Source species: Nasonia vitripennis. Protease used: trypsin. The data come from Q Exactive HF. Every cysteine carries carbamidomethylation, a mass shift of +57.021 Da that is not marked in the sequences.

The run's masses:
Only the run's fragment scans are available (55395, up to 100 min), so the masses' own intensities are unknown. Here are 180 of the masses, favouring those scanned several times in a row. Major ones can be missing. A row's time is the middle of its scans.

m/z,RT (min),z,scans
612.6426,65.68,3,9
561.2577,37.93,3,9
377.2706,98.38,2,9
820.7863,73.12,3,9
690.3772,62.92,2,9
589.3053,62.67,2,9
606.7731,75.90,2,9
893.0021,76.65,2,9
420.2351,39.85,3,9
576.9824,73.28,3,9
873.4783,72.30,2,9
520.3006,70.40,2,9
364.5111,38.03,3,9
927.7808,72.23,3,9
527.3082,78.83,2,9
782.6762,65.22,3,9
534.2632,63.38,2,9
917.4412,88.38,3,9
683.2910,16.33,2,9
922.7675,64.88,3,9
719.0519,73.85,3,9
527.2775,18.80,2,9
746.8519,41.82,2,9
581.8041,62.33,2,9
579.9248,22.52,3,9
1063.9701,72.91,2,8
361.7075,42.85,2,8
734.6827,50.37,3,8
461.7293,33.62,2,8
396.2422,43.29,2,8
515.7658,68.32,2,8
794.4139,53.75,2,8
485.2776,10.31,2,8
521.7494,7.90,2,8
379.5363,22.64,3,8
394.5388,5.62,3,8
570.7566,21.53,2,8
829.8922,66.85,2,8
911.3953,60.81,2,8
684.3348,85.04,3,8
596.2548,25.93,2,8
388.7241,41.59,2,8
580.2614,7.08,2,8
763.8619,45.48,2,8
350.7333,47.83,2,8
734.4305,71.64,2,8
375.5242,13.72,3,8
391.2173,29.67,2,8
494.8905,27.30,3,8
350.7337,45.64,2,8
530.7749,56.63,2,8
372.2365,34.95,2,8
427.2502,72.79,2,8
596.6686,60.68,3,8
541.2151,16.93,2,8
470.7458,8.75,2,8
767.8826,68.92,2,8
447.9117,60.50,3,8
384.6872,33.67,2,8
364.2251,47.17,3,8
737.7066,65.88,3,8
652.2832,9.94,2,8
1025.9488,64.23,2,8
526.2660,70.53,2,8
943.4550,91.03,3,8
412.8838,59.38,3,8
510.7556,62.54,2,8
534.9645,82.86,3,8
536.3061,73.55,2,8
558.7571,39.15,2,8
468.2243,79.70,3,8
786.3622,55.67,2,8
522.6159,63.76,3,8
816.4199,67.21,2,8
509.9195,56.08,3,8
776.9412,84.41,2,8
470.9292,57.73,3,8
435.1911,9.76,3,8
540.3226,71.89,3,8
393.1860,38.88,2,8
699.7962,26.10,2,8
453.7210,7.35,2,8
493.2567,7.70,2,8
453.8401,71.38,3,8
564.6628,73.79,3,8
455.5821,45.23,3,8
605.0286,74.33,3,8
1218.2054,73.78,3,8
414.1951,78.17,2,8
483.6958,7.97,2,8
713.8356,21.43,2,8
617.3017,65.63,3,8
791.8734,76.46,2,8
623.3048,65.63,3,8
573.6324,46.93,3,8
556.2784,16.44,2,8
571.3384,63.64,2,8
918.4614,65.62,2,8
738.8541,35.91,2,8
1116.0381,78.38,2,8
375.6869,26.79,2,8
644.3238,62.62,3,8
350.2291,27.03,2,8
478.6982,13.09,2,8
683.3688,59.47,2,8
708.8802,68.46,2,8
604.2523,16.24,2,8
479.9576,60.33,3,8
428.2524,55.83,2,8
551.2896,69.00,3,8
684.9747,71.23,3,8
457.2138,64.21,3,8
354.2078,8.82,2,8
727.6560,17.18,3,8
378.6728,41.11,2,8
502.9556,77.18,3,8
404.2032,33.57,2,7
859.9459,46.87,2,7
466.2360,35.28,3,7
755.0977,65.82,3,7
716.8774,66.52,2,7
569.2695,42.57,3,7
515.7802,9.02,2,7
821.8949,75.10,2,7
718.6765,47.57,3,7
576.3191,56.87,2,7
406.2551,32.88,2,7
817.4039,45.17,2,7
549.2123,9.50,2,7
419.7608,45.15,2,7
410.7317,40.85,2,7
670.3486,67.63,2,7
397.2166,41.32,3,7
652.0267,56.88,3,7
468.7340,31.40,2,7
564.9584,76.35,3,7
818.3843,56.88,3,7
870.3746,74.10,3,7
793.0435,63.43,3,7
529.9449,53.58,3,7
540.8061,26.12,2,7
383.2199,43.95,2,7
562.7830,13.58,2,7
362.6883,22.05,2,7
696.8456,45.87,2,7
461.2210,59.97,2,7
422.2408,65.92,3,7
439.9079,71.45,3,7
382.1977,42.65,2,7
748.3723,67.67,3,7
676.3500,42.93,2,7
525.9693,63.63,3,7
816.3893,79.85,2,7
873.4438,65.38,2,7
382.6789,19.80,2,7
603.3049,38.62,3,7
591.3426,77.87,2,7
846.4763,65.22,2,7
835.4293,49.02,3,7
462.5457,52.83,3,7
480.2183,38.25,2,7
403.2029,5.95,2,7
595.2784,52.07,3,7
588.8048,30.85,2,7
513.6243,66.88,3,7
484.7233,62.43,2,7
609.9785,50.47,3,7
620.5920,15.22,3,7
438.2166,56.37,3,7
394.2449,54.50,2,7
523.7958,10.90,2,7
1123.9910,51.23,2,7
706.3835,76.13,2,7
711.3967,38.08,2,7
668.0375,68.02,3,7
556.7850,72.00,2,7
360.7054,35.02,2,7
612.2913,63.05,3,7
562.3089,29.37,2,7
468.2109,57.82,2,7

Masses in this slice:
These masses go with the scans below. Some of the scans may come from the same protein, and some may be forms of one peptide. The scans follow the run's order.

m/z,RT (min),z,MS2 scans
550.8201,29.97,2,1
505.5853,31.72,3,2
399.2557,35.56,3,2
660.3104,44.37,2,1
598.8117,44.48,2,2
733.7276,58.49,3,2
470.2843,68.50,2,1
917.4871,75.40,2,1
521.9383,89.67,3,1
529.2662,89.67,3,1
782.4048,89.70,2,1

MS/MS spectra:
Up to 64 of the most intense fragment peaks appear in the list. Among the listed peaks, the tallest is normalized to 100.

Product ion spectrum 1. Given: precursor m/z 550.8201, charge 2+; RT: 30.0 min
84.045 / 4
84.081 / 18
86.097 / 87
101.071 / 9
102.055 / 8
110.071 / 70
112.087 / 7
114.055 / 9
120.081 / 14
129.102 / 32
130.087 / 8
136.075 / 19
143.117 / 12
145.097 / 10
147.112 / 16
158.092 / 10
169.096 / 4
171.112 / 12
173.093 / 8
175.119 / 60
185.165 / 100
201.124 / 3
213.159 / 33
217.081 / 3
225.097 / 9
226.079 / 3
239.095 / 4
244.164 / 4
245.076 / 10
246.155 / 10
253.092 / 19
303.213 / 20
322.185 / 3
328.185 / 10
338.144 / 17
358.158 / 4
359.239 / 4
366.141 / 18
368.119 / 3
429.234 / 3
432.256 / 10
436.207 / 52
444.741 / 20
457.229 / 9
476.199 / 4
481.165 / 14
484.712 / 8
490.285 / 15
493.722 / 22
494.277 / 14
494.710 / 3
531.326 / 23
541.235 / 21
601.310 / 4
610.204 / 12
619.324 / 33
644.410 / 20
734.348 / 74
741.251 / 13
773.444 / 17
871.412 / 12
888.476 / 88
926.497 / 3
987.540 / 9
Peak identities: 175.119 [y1] | 303.213 [y2] | 432.256 [y3] | 531.326 [y4] | 644.410 [y5] | 773.444 [y6] | 888.476 [y7] | 444.741 [y7^2] | 987.540 [y8] | 494.277 [y8^2] | 213.159 [b2] | 328.185 [b3] | 457.229 [b4] | 158.092 [y1-17] | 185.165 [a2] | 429.234 [a4] | 217.081 [DE-28 internal] | 245.076 [DE internal] | 358.158 [DEI internal] | 84.045 [immonium E-18] | 84.081 [immonium K-17] | 86.097 [immonium L/I] | 102.055 [immonium E] | 112.087 [immonium R-17]
Matches:
#1 LVDEIVEKR, 0.99

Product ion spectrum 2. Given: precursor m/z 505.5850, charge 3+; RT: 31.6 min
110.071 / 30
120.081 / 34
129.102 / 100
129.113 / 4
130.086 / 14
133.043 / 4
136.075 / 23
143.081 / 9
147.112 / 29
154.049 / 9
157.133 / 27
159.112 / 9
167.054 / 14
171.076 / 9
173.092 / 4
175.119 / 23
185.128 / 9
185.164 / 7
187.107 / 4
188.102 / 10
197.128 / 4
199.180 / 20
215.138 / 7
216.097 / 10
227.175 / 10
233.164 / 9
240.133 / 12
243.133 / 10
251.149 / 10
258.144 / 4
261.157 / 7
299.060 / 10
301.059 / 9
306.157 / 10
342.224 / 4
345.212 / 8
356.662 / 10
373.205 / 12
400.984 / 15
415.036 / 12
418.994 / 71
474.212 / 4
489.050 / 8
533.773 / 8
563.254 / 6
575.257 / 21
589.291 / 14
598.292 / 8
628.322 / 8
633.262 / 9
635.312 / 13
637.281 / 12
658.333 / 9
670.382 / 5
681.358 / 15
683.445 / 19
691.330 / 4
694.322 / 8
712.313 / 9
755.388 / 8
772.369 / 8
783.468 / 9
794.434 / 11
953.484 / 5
Peak identities: 147.112 [y1] | 575.257 [y5] | 712.313 [y6] | 356.662 [y6^2] | 637.281 [y11^2] | 129.102 [y1-18] | 130.086 [y1-17] | 110.071 [immonium H] | 120.081 [immonium F] | 133.043 [immonium C(cam)]
Matches:
#1 KLFADDLHGPNCK, 0.90

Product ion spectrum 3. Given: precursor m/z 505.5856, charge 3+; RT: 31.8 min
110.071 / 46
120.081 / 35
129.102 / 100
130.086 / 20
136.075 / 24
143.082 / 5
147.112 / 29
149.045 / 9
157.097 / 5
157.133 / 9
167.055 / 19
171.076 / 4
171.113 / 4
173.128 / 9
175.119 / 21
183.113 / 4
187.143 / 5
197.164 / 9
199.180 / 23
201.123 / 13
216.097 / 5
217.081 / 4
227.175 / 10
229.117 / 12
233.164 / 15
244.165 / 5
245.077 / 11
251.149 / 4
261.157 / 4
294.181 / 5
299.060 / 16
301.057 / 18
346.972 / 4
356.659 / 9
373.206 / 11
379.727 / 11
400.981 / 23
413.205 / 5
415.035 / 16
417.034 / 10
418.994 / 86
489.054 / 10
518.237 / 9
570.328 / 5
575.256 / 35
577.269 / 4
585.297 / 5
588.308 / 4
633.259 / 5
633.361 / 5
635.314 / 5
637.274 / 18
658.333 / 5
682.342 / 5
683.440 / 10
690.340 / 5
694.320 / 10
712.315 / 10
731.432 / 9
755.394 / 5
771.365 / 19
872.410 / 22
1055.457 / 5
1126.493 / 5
The same precursor as scan 2 and at about the same time. The peaks in common include scan 2's y1, y5, y6, y6^2 and y11^2.
Peak identities: 147.112 [y1] | 518.237 [y4] | 575.256 [y5] | 712.315 [y6] | 356.659 [y6^2] | 413.205 [y7^2] | 1055.457 [y9] | 1126.493 [y10] | 637.274 [y11^2] | 690.340 [b6] | 129.102 [y1-18] | 130.086 [y1-17] | 110.071 [immonium H] | 120.081 [immonium F]
Matches:
#1 KLFADDLHGPNCK, 0.99

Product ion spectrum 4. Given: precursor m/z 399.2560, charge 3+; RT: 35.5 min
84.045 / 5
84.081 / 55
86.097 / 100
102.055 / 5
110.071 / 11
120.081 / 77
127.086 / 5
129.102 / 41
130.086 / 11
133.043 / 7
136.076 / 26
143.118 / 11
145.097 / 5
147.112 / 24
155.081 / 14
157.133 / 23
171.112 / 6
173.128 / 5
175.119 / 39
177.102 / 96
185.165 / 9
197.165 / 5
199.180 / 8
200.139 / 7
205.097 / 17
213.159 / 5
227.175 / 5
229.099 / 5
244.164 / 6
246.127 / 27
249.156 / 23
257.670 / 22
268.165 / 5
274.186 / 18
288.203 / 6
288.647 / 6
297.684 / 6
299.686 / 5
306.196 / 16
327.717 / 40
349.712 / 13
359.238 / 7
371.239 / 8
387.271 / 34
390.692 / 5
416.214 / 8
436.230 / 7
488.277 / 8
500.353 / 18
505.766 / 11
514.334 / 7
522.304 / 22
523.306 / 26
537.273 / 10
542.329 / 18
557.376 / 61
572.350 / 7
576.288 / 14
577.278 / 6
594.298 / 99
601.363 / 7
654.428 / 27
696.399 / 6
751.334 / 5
Peak identities: 175.119 [y1] | 274.186 [y2] | 387.271 [y3] | 500.353 [y4] | 557.376 [y5] | 654.428 [y6] | 327.717 [y6^2] | 129.102 [b2^2] | 542.329 [b5] | 696.399 [b7] | 514.334 [a5] | 268.165 [GLP internal] | 84.081 [immonium K-17] | 86.097 [immonium L/I]
Matches:
#1 KKDGLPGLLVR, 0.50
#2 KKDGLPGLIVR, 0.50
These differ only by I and L, which have the same mass.

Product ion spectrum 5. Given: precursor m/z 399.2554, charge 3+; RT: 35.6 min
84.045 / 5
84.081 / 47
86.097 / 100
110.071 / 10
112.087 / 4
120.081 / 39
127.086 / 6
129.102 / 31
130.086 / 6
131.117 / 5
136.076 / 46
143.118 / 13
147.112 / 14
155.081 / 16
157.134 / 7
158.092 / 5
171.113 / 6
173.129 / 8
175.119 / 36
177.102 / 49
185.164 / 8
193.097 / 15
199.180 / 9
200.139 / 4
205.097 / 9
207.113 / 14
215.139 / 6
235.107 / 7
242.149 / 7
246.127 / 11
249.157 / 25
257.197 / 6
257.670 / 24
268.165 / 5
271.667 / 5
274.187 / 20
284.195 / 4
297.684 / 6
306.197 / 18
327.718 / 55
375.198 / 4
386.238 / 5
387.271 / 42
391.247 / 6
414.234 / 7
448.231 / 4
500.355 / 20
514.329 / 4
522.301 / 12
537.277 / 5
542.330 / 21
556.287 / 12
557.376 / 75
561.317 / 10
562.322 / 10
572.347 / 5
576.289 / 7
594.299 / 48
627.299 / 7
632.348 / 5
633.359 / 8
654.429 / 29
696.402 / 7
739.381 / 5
Peak identities: 175.119 [y1] | 274.187 [y2] | 387.271 [y3] | 500.355 [y4] | 557.376 [y5] | 654.429 [y6] | 327.718 [y6^2] | 257.197 [b2] | 129.102 [b2^2] | 542.330 [b5] | 271.667 [b5^2] | 696.402 [b7] | 158.092 [y1-17] | 127.086 [PG-28 internal] | 143.118 [GL-28 internal] | 155.081 [PG internal] | 171.113 [GL internal] | 268.165 [GLP internal] | 284.195 [GLL internal] | 414.234 [KDGL internal] | 84.081 [immonium K-17] | 86.097 [immonium L/I] | 112.087 [immonium R-17]
Matches:
#1 KKDGLPGLLVR, 0.50
#2 KKDGLPGLIVR, 0.50
These differ only by I and L, which have the same mass.

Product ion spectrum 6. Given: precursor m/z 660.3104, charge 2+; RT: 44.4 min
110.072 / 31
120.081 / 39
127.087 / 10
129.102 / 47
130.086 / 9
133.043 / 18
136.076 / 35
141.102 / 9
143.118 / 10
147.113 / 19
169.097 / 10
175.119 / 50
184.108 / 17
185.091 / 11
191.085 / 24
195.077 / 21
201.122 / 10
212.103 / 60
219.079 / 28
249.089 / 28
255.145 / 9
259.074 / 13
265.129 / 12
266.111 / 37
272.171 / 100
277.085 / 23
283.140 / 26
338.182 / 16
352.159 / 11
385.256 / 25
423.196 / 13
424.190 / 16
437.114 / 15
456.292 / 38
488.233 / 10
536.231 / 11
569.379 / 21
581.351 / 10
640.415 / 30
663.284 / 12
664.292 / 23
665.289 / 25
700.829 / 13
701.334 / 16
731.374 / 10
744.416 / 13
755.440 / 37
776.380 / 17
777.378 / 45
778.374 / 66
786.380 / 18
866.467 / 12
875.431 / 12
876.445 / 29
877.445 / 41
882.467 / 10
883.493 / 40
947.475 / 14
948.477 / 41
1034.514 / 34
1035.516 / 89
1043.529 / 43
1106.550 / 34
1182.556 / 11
Peak identities: 175.119 [y1] | 272.171 [y2] | 385.256 [y3] | 456.292 [y4] | 569.379 [y5] | 640.415 [y6] | 755.440 [y7] | 883.493 [y8] | 1043.529 [y9] | 277.085 [b2] | 437.114 [b3] | 255.145 [y2-17] | 866.467 [y8-17] | 259.074 [b2-18] | 249.089 [a2] | 133.043 [immonium C(cam)]
Matches:
#1 M(+15.99)ECQDALAIPR, 0.99

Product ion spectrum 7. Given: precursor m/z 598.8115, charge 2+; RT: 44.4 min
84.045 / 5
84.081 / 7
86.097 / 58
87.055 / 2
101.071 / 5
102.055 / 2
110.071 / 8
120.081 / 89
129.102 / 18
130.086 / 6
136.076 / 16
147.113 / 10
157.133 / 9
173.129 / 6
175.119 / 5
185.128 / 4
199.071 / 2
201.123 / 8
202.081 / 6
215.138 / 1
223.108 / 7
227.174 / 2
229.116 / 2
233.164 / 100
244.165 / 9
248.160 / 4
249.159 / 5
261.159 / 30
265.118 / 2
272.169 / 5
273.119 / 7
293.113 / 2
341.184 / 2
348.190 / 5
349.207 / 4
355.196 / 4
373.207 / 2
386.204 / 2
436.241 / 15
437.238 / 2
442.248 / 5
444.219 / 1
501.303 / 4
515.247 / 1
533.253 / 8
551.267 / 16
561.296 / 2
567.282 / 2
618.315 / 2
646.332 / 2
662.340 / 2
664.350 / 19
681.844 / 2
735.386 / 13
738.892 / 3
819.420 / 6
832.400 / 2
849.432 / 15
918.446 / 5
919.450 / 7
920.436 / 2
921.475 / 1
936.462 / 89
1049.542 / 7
Peak identities: 147.113 [y1] | 248.160 [y2] | 349.207 [y3] | 436.241 [y4] | 551.267 [y5] | 664.350 [y6] | 735.386 [y7] | 849.432 [y8] | 936.462 [y9] | 1049.542 [y10] | 261.159 [b2] | 348.190 [b3] | 129.102 [y1-18] | 130.086 [y1-17] | 533.253 [y5-18] | 832.400 [y8-17] | 918.446 [y9-18] | 444.219 [b4-18] | 233.164 [a2] | 157.133 [AL-28 internal] | 173.129 [LS-28 internal] | 185.128 [AL internal] | 201.123 [LS internal] | 202.081 [SN internal] | 229.116 [LD internal] | 273.119 [SNA internal] | 386.204 [LSNA internal] | 84.081 [immonium K-17] | 86.097 [immonium L/I] | 87.055 [immonium N] | 120.081 [immonium F]
Matches:
#1 FLSNALDSTTK, 0.99

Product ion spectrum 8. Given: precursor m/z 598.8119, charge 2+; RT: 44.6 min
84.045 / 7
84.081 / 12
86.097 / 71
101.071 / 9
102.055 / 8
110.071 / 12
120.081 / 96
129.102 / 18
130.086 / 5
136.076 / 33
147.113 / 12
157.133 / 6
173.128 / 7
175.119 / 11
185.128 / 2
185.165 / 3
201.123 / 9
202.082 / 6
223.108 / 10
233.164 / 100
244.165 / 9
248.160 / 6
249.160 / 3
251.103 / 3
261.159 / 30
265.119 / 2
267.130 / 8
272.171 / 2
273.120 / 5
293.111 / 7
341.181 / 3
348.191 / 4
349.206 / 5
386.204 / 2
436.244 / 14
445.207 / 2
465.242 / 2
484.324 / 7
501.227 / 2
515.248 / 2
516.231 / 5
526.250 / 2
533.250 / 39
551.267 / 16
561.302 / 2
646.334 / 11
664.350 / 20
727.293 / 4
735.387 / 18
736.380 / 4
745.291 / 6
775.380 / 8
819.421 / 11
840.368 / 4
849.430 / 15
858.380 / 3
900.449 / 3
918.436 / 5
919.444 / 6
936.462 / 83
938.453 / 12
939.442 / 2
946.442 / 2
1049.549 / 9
Same precursor as scan 7 and at about the same time. Recurring here: scan 7's y3, y4, y5, y6, y7, y8, y9 and y10.
Peak identities: 147.113 [y1] | 248.160 [y2] | 349.206 [y3] | 436.244 [y4] | 551.267 [y5] | 664.350 [y6] | 735.387 [y7] | 849.430 [y8] | 936.462 [y9] | 1049.549 [y10] | 261.159 [b2] | 348.191 [b3] | 129.102 [y1-18] | 130.086 [y1-17] | 267.130 [y5-18^2] | 646.334 [y6-18] | 919.444 [y9-17] | 445.207 [b4-17] | 233.164 [a2] | 157.133 [AL-28 internal] | 173.128 [LS-28 internal] | 185.128 [AL internal] | 201.123 [LS internal] | 202.082 [SN internal] | 273.120 [SNA internal] | 386.204 [LSNA internal] | 84.081 [immonium K-17] | 86.097 [immonium L/I] | 120.081 [immonium F]
Matches:
#1 FLSNALDSTTK, 0.99

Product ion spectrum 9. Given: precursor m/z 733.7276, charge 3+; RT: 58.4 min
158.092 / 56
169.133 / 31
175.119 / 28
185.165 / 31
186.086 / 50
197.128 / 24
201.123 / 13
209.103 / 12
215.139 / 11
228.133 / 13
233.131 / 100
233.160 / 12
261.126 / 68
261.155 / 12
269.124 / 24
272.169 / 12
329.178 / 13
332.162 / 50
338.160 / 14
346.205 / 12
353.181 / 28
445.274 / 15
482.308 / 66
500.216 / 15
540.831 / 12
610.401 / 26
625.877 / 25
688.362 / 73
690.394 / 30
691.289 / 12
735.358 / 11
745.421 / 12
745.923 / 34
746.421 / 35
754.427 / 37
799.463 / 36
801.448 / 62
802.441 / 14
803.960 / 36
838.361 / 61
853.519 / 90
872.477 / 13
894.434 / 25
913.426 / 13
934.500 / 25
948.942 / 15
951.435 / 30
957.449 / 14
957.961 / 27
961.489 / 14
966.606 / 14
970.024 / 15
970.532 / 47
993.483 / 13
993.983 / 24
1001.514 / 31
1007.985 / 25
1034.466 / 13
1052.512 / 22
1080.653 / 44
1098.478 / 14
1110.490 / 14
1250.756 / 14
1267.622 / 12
Peak identities: 175.119 [y1] | 272.169 [y2] | 482.308 [y4] | 610.401 [y5] | 853.519 [y8] | 966.606 [y9] | 1080.653 [y10] | 540.831 [y10^2] | 1250.756 [y12] | 625.877 [y12^2] | 690.394 [y13^2] | 754.427 [y14^2] | 803.960 [y15^2] | 934.500 [y17^2] | 970.024 [y18^2] | 261.126 [b2] | 332.162 [b3] | 158.092 [y1-17] | 745.421 [y14-18^2] | 745.923 [y14-17^2] | 197.128 [b2-64] | 233.131 [a2] | 228.133 [VQ internal] | 746.421 [y14-17^2 M+1]
Matches:
#1 M(+15.99)LANM(+15.99)VQEGINIGSVKPLPR, 0.99
Further peaks fit a co-eluting peptide: NATAVTHEDLM(+15.99)EAINEVQAK/3 at m/z 734.02, with 186.086 [b2] | 346.205 [y3] | 445.274 [y4] | 688.362 [y6] | 801.448 [y7] | 872.477 [y8]

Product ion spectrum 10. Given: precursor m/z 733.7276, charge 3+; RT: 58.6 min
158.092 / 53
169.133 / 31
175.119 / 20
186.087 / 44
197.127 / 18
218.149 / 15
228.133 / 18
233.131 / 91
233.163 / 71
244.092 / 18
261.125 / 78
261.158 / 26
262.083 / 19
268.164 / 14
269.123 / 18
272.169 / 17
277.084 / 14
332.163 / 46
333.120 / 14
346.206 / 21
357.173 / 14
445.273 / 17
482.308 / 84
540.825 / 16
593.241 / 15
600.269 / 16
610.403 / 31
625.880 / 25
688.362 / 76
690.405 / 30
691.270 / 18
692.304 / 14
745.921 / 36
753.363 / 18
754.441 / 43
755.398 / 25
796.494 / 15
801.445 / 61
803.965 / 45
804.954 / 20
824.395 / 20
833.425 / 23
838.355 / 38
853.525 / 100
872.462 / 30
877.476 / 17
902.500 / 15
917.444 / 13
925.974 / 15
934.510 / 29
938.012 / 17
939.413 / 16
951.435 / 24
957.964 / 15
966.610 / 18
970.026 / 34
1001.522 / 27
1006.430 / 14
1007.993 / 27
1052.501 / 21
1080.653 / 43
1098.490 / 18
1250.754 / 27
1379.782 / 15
Same precursor as scan 9 and at about the same time. The peaks in common include scan 9's y10^2, y12, y12^2, y13^2, y14^2, y15^2, y17^2 and y18^2.
Peak identities: 175.119 [y1] | 272.169 [y2] | 482.308 [y4] | 610.403 [y5] | 796.494 [y7] | 853.525 [y8] | 966.610 [y9] | 1080.653 [y10] | 540.825 [y10^2] | 1250.754 [y12] | 625.880 [y12^2] | 1379.782 [y13] | 690.405 [y13^2] | 754.441 [y14^2] | 803.965 [y15^2] | 877.476 [y16^2] | 934.510 [y17^2] | 970.026 [y18^2] | 261.125 [b2] | 332.163 [b3] | 593.241 [b5] | 692.304 [b6] | 1006.430 [b9] | 158.092 [y1-17] | 745.921 [y14-17^2] | 902.500 [y17-64^2] | 197.127 [b2-64] | 268.164 [b3-64] | 233.131 [a2] | 228.133 [VQ internal] | 262.083 [NM(+15.99) internal] | 333.120 [ANM(+15.99) internal] | 357.173 [VQE internal]
Matches:
#1 M(+15.99)LANM(+15.99)VQEGINIGSVKPLPR, 0.99
Further peaks fit a co-eluting peptide: NATAVTHEDLM(+15.99)EAINEVQAK/3 at m/z 734.02, with 186.087 [b2] | 218.149 [y2] | 346.206 [y3] | 445.273 [y4] | 688.362 [y6] | 801.445 [y7] | 939.413 [b9] | 1001.522 [y9] | 1052.501 [b10]

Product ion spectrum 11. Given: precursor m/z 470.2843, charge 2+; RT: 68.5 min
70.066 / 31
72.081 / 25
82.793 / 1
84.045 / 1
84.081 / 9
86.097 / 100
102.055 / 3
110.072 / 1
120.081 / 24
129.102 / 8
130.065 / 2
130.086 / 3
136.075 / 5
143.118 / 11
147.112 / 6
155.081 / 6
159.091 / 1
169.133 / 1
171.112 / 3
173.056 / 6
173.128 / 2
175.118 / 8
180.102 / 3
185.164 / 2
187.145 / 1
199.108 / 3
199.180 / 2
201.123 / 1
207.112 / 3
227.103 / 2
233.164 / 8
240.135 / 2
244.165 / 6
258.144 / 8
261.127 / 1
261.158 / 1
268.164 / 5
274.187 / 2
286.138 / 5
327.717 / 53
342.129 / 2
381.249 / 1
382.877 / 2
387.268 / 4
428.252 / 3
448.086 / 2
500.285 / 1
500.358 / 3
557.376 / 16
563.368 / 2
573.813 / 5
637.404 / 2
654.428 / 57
Peak identities: 175.118 [y1] | 274.187 [y2] | 387.268 [y3] | 500.358 [y4] | 557.376 [y5] | 654.428 [y6] | 327.717 [y6^2] | 173.056 [b2] | 286.138 [b3] | 637.404 [y6-17] | 258.144 [a3] | 143.118 [GL-28 internal] | 155.081 [PG internal] | 171.112 [GL internal] | 268.164 [GLP internal] | 381.249 [LPGL internal] | 70.066 [immonium P] | 72.081 [immonium V] | 86.097 [immonium L/I]
Matches:
#1 DGLPGLLVR, 0.50
#2 DGLPGLIVR, 0.50
These differ only by I and L, which have the same mass.

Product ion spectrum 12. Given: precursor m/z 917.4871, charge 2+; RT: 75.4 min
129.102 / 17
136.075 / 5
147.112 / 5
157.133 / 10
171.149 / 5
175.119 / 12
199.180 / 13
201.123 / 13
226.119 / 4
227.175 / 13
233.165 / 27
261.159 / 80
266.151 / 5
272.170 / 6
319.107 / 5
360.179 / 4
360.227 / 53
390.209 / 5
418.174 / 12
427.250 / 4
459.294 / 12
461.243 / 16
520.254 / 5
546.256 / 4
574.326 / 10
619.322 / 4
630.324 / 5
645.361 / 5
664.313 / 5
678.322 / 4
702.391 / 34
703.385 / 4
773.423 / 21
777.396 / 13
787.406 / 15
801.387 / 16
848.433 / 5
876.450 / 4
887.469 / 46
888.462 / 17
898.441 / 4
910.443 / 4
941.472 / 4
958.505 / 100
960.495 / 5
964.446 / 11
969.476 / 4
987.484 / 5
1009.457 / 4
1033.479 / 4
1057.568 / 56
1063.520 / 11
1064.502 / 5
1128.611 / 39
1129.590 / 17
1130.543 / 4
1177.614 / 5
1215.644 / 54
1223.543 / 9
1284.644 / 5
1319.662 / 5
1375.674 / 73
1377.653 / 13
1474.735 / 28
Peak identities: 175.119 [y1] | 390.209 [y3] | 461.243 [y4] | 574.326 [y5] | 645.361 [y6] | 702.391 [y7] | 773.423 [y8] | 887.469 [y9] | 958.505 [y10] | 1057.568 [y11] | 1128.611 [y12] | 1215.644 [y13] | 1375.674 [y14] | 1474.735 [y15] | 787.406 [y16^2] | 261.159 [b2] | 360.227 [b3] | 459.294 [b4] | 619.322 [b5] | 777.396 [b7] | 876.450 [b8] | 941.472 [y10-17] | 233.165 [a2] | 319.107 [CSA internal] | 418.174 [VCSA internal]
Matches:
#1 LFVVCSAVANAGALANTR, 0.99

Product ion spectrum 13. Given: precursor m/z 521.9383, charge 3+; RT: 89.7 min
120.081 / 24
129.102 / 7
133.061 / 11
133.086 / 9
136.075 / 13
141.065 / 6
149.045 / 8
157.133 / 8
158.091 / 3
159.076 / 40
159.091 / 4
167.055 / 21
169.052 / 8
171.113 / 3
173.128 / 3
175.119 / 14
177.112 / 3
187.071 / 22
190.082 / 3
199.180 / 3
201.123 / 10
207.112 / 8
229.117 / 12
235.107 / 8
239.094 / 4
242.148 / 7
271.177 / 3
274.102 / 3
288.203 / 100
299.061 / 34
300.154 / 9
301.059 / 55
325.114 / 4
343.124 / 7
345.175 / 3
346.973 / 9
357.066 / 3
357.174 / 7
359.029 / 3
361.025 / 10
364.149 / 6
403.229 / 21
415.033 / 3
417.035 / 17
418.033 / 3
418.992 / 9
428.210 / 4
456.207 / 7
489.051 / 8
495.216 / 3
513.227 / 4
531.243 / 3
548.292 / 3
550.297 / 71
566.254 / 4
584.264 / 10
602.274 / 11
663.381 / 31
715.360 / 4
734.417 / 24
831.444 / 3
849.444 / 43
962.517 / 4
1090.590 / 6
Peak identities: 175.119 [y1] | 288.203 [y2] | 403.229 [y3] | 550.297 [y4] | 663.381 [y5] | 734.417 [y6] | 849.444 [y7] | 1090.590 [y10] | 187.071 [b2] | 274.102 [b3] | 531.243 [b6] | 602.274 [b7] | 715.360 [b8] | 158.091 [y1-17] | 271.177 [y2-17] | 343.124 [b4-18] | 456.207 [b5-18] | 513.227 [b6-18] | 584.264 [b7-18] | 159.076 [a2] | 171.113 [LG internal] | 173.128 [SL-28 internal] | 201.123 [SL internal] | 229.117 [ID internal] | 242.148 [LGA internal] | 300.154 [AID internal] | 345.175 [SSLG internal] | 357.174 [GAID internal] | 120.081 [immonium F]
Matches:
#1 DASSLGAIDAIFDLR, 0.99

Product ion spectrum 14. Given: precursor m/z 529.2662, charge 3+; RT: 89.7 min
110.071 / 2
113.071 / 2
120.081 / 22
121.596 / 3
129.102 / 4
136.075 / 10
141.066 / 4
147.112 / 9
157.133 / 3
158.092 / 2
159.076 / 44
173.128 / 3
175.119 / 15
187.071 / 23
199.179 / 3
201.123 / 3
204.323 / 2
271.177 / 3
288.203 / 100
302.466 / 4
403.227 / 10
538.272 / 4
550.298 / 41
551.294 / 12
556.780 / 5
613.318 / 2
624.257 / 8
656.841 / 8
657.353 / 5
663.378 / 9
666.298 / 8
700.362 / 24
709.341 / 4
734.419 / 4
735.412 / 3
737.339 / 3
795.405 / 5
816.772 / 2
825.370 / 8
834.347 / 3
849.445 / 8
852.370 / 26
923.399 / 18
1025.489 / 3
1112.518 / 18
Peak identities: nothing assigned
Matches: unassigned

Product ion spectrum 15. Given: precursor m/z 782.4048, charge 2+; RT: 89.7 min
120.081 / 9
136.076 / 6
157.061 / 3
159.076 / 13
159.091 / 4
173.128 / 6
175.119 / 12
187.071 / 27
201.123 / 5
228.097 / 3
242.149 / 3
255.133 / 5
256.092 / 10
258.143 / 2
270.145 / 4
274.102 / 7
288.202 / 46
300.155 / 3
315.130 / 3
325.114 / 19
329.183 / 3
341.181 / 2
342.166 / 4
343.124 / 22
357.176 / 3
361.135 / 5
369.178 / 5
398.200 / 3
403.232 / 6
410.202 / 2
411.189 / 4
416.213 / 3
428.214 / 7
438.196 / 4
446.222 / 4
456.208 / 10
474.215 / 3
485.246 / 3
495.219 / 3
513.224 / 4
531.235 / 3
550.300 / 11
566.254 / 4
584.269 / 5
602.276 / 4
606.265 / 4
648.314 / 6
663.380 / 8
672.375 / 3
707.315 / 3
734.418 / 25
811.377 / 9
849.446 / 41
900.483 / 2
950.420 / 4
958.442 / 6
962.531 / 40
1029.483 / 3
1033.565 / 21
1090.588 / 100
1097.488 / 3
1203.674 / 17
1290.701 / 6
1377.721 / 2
Same neutral mass as scan 13, at another charge and at about the same time. Recurring here: scan 13's y1, y2, y3, y4, y5, y6, y7 and y10.
Peak identities: 175.119 [y1] | 288.202 [y2] | 403.232 [y3] | 550.300 [y4] | 663.380 [y5] | 734.418 [y6] | 849.446 [y7] | 962.531 [y8] | 1033.565 [y9] | 1090.588 [y10] | 1203.674 [y11] | 1290.701 [y12] | 1377.721 [y13] | 187.071 [b2] | 274.102 [b3] | 361.135 [b4] | 474.215 [b5] | 531.235 [b6] | 602.276 [b7] | 256.092 [b3-18] | 343.124 [b4-18] | 456.208 [b5-18] | 513.224 [b6-18] | 584.269 [b7-18] | 159.076 [a2] | 446.222 [a5] | 173.128 [SL-28 internal] | 201.123 [SL internal] | 242.149 [LGA internal] | 258.143 [SLG internal] | 300.155 [AID internal] | 329.183 [SLGA internal] | 357.176 [GAID internal] | 120.081 [immonium F]
Matches:
#1 DASSLGAIDAIFDLR, 0.99

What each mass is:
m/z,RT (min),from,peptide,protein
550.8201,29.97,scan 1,LVDEIVEKR,Uncharacterized protein (A0A7M7H5T0)
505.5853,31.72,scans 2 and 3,KLFADDLHGPNCK,Uncharacterized protein (A0A7M7H5T0)
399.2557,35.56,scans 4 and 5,KKDGLPGLLVR (I or L uncertain),Uncharacterized protein (A0A7M7H5T0)
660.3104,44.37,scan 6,M(+15.99)ECQDALAIPR,Uncharacterized protein (A0A7M7H5T0)
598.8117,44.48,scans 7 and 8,FLSNALDSTTK,Uncharacterized protein (A0A7M7H5T0)
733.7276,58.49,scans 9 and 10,M(+15.99)LANM(+15.99)VQEGINIGSVKPLPR,Uncharacterized protein (A0A7M7H5T0)
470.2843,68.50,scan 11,DGLPGLLVR (I or L uncertain),Uncharacterized protein (A0A7M7H5T0)
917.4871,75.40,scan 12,LFVVCSAVANAGALANTR,Uncharacterized protein (A0A7M7H5T0)
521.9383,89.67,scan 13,DASSLGAIDAIFDLR,Uncharacterized protein (A0A7M7H5T0)
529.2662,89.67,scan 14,unlabelled,-
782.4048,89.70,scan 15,DASSLGAIDAIFDLR,Uncharacterized protein (A0A7M7H5T0)

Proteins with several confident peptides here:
- Scans 1, 2, 3, 4, 5, 6, 7, 8, 9, 10, 11, 12, 13 and 15: 9 peptides of Uncharacterized protein (A0A7M7H5T0). These scans cover residues 1670-1689, 1724-1734, 1815-1829, 1838-1848, 1863-1880, 1894-1913 and 1985-1997 of its 2005 residues.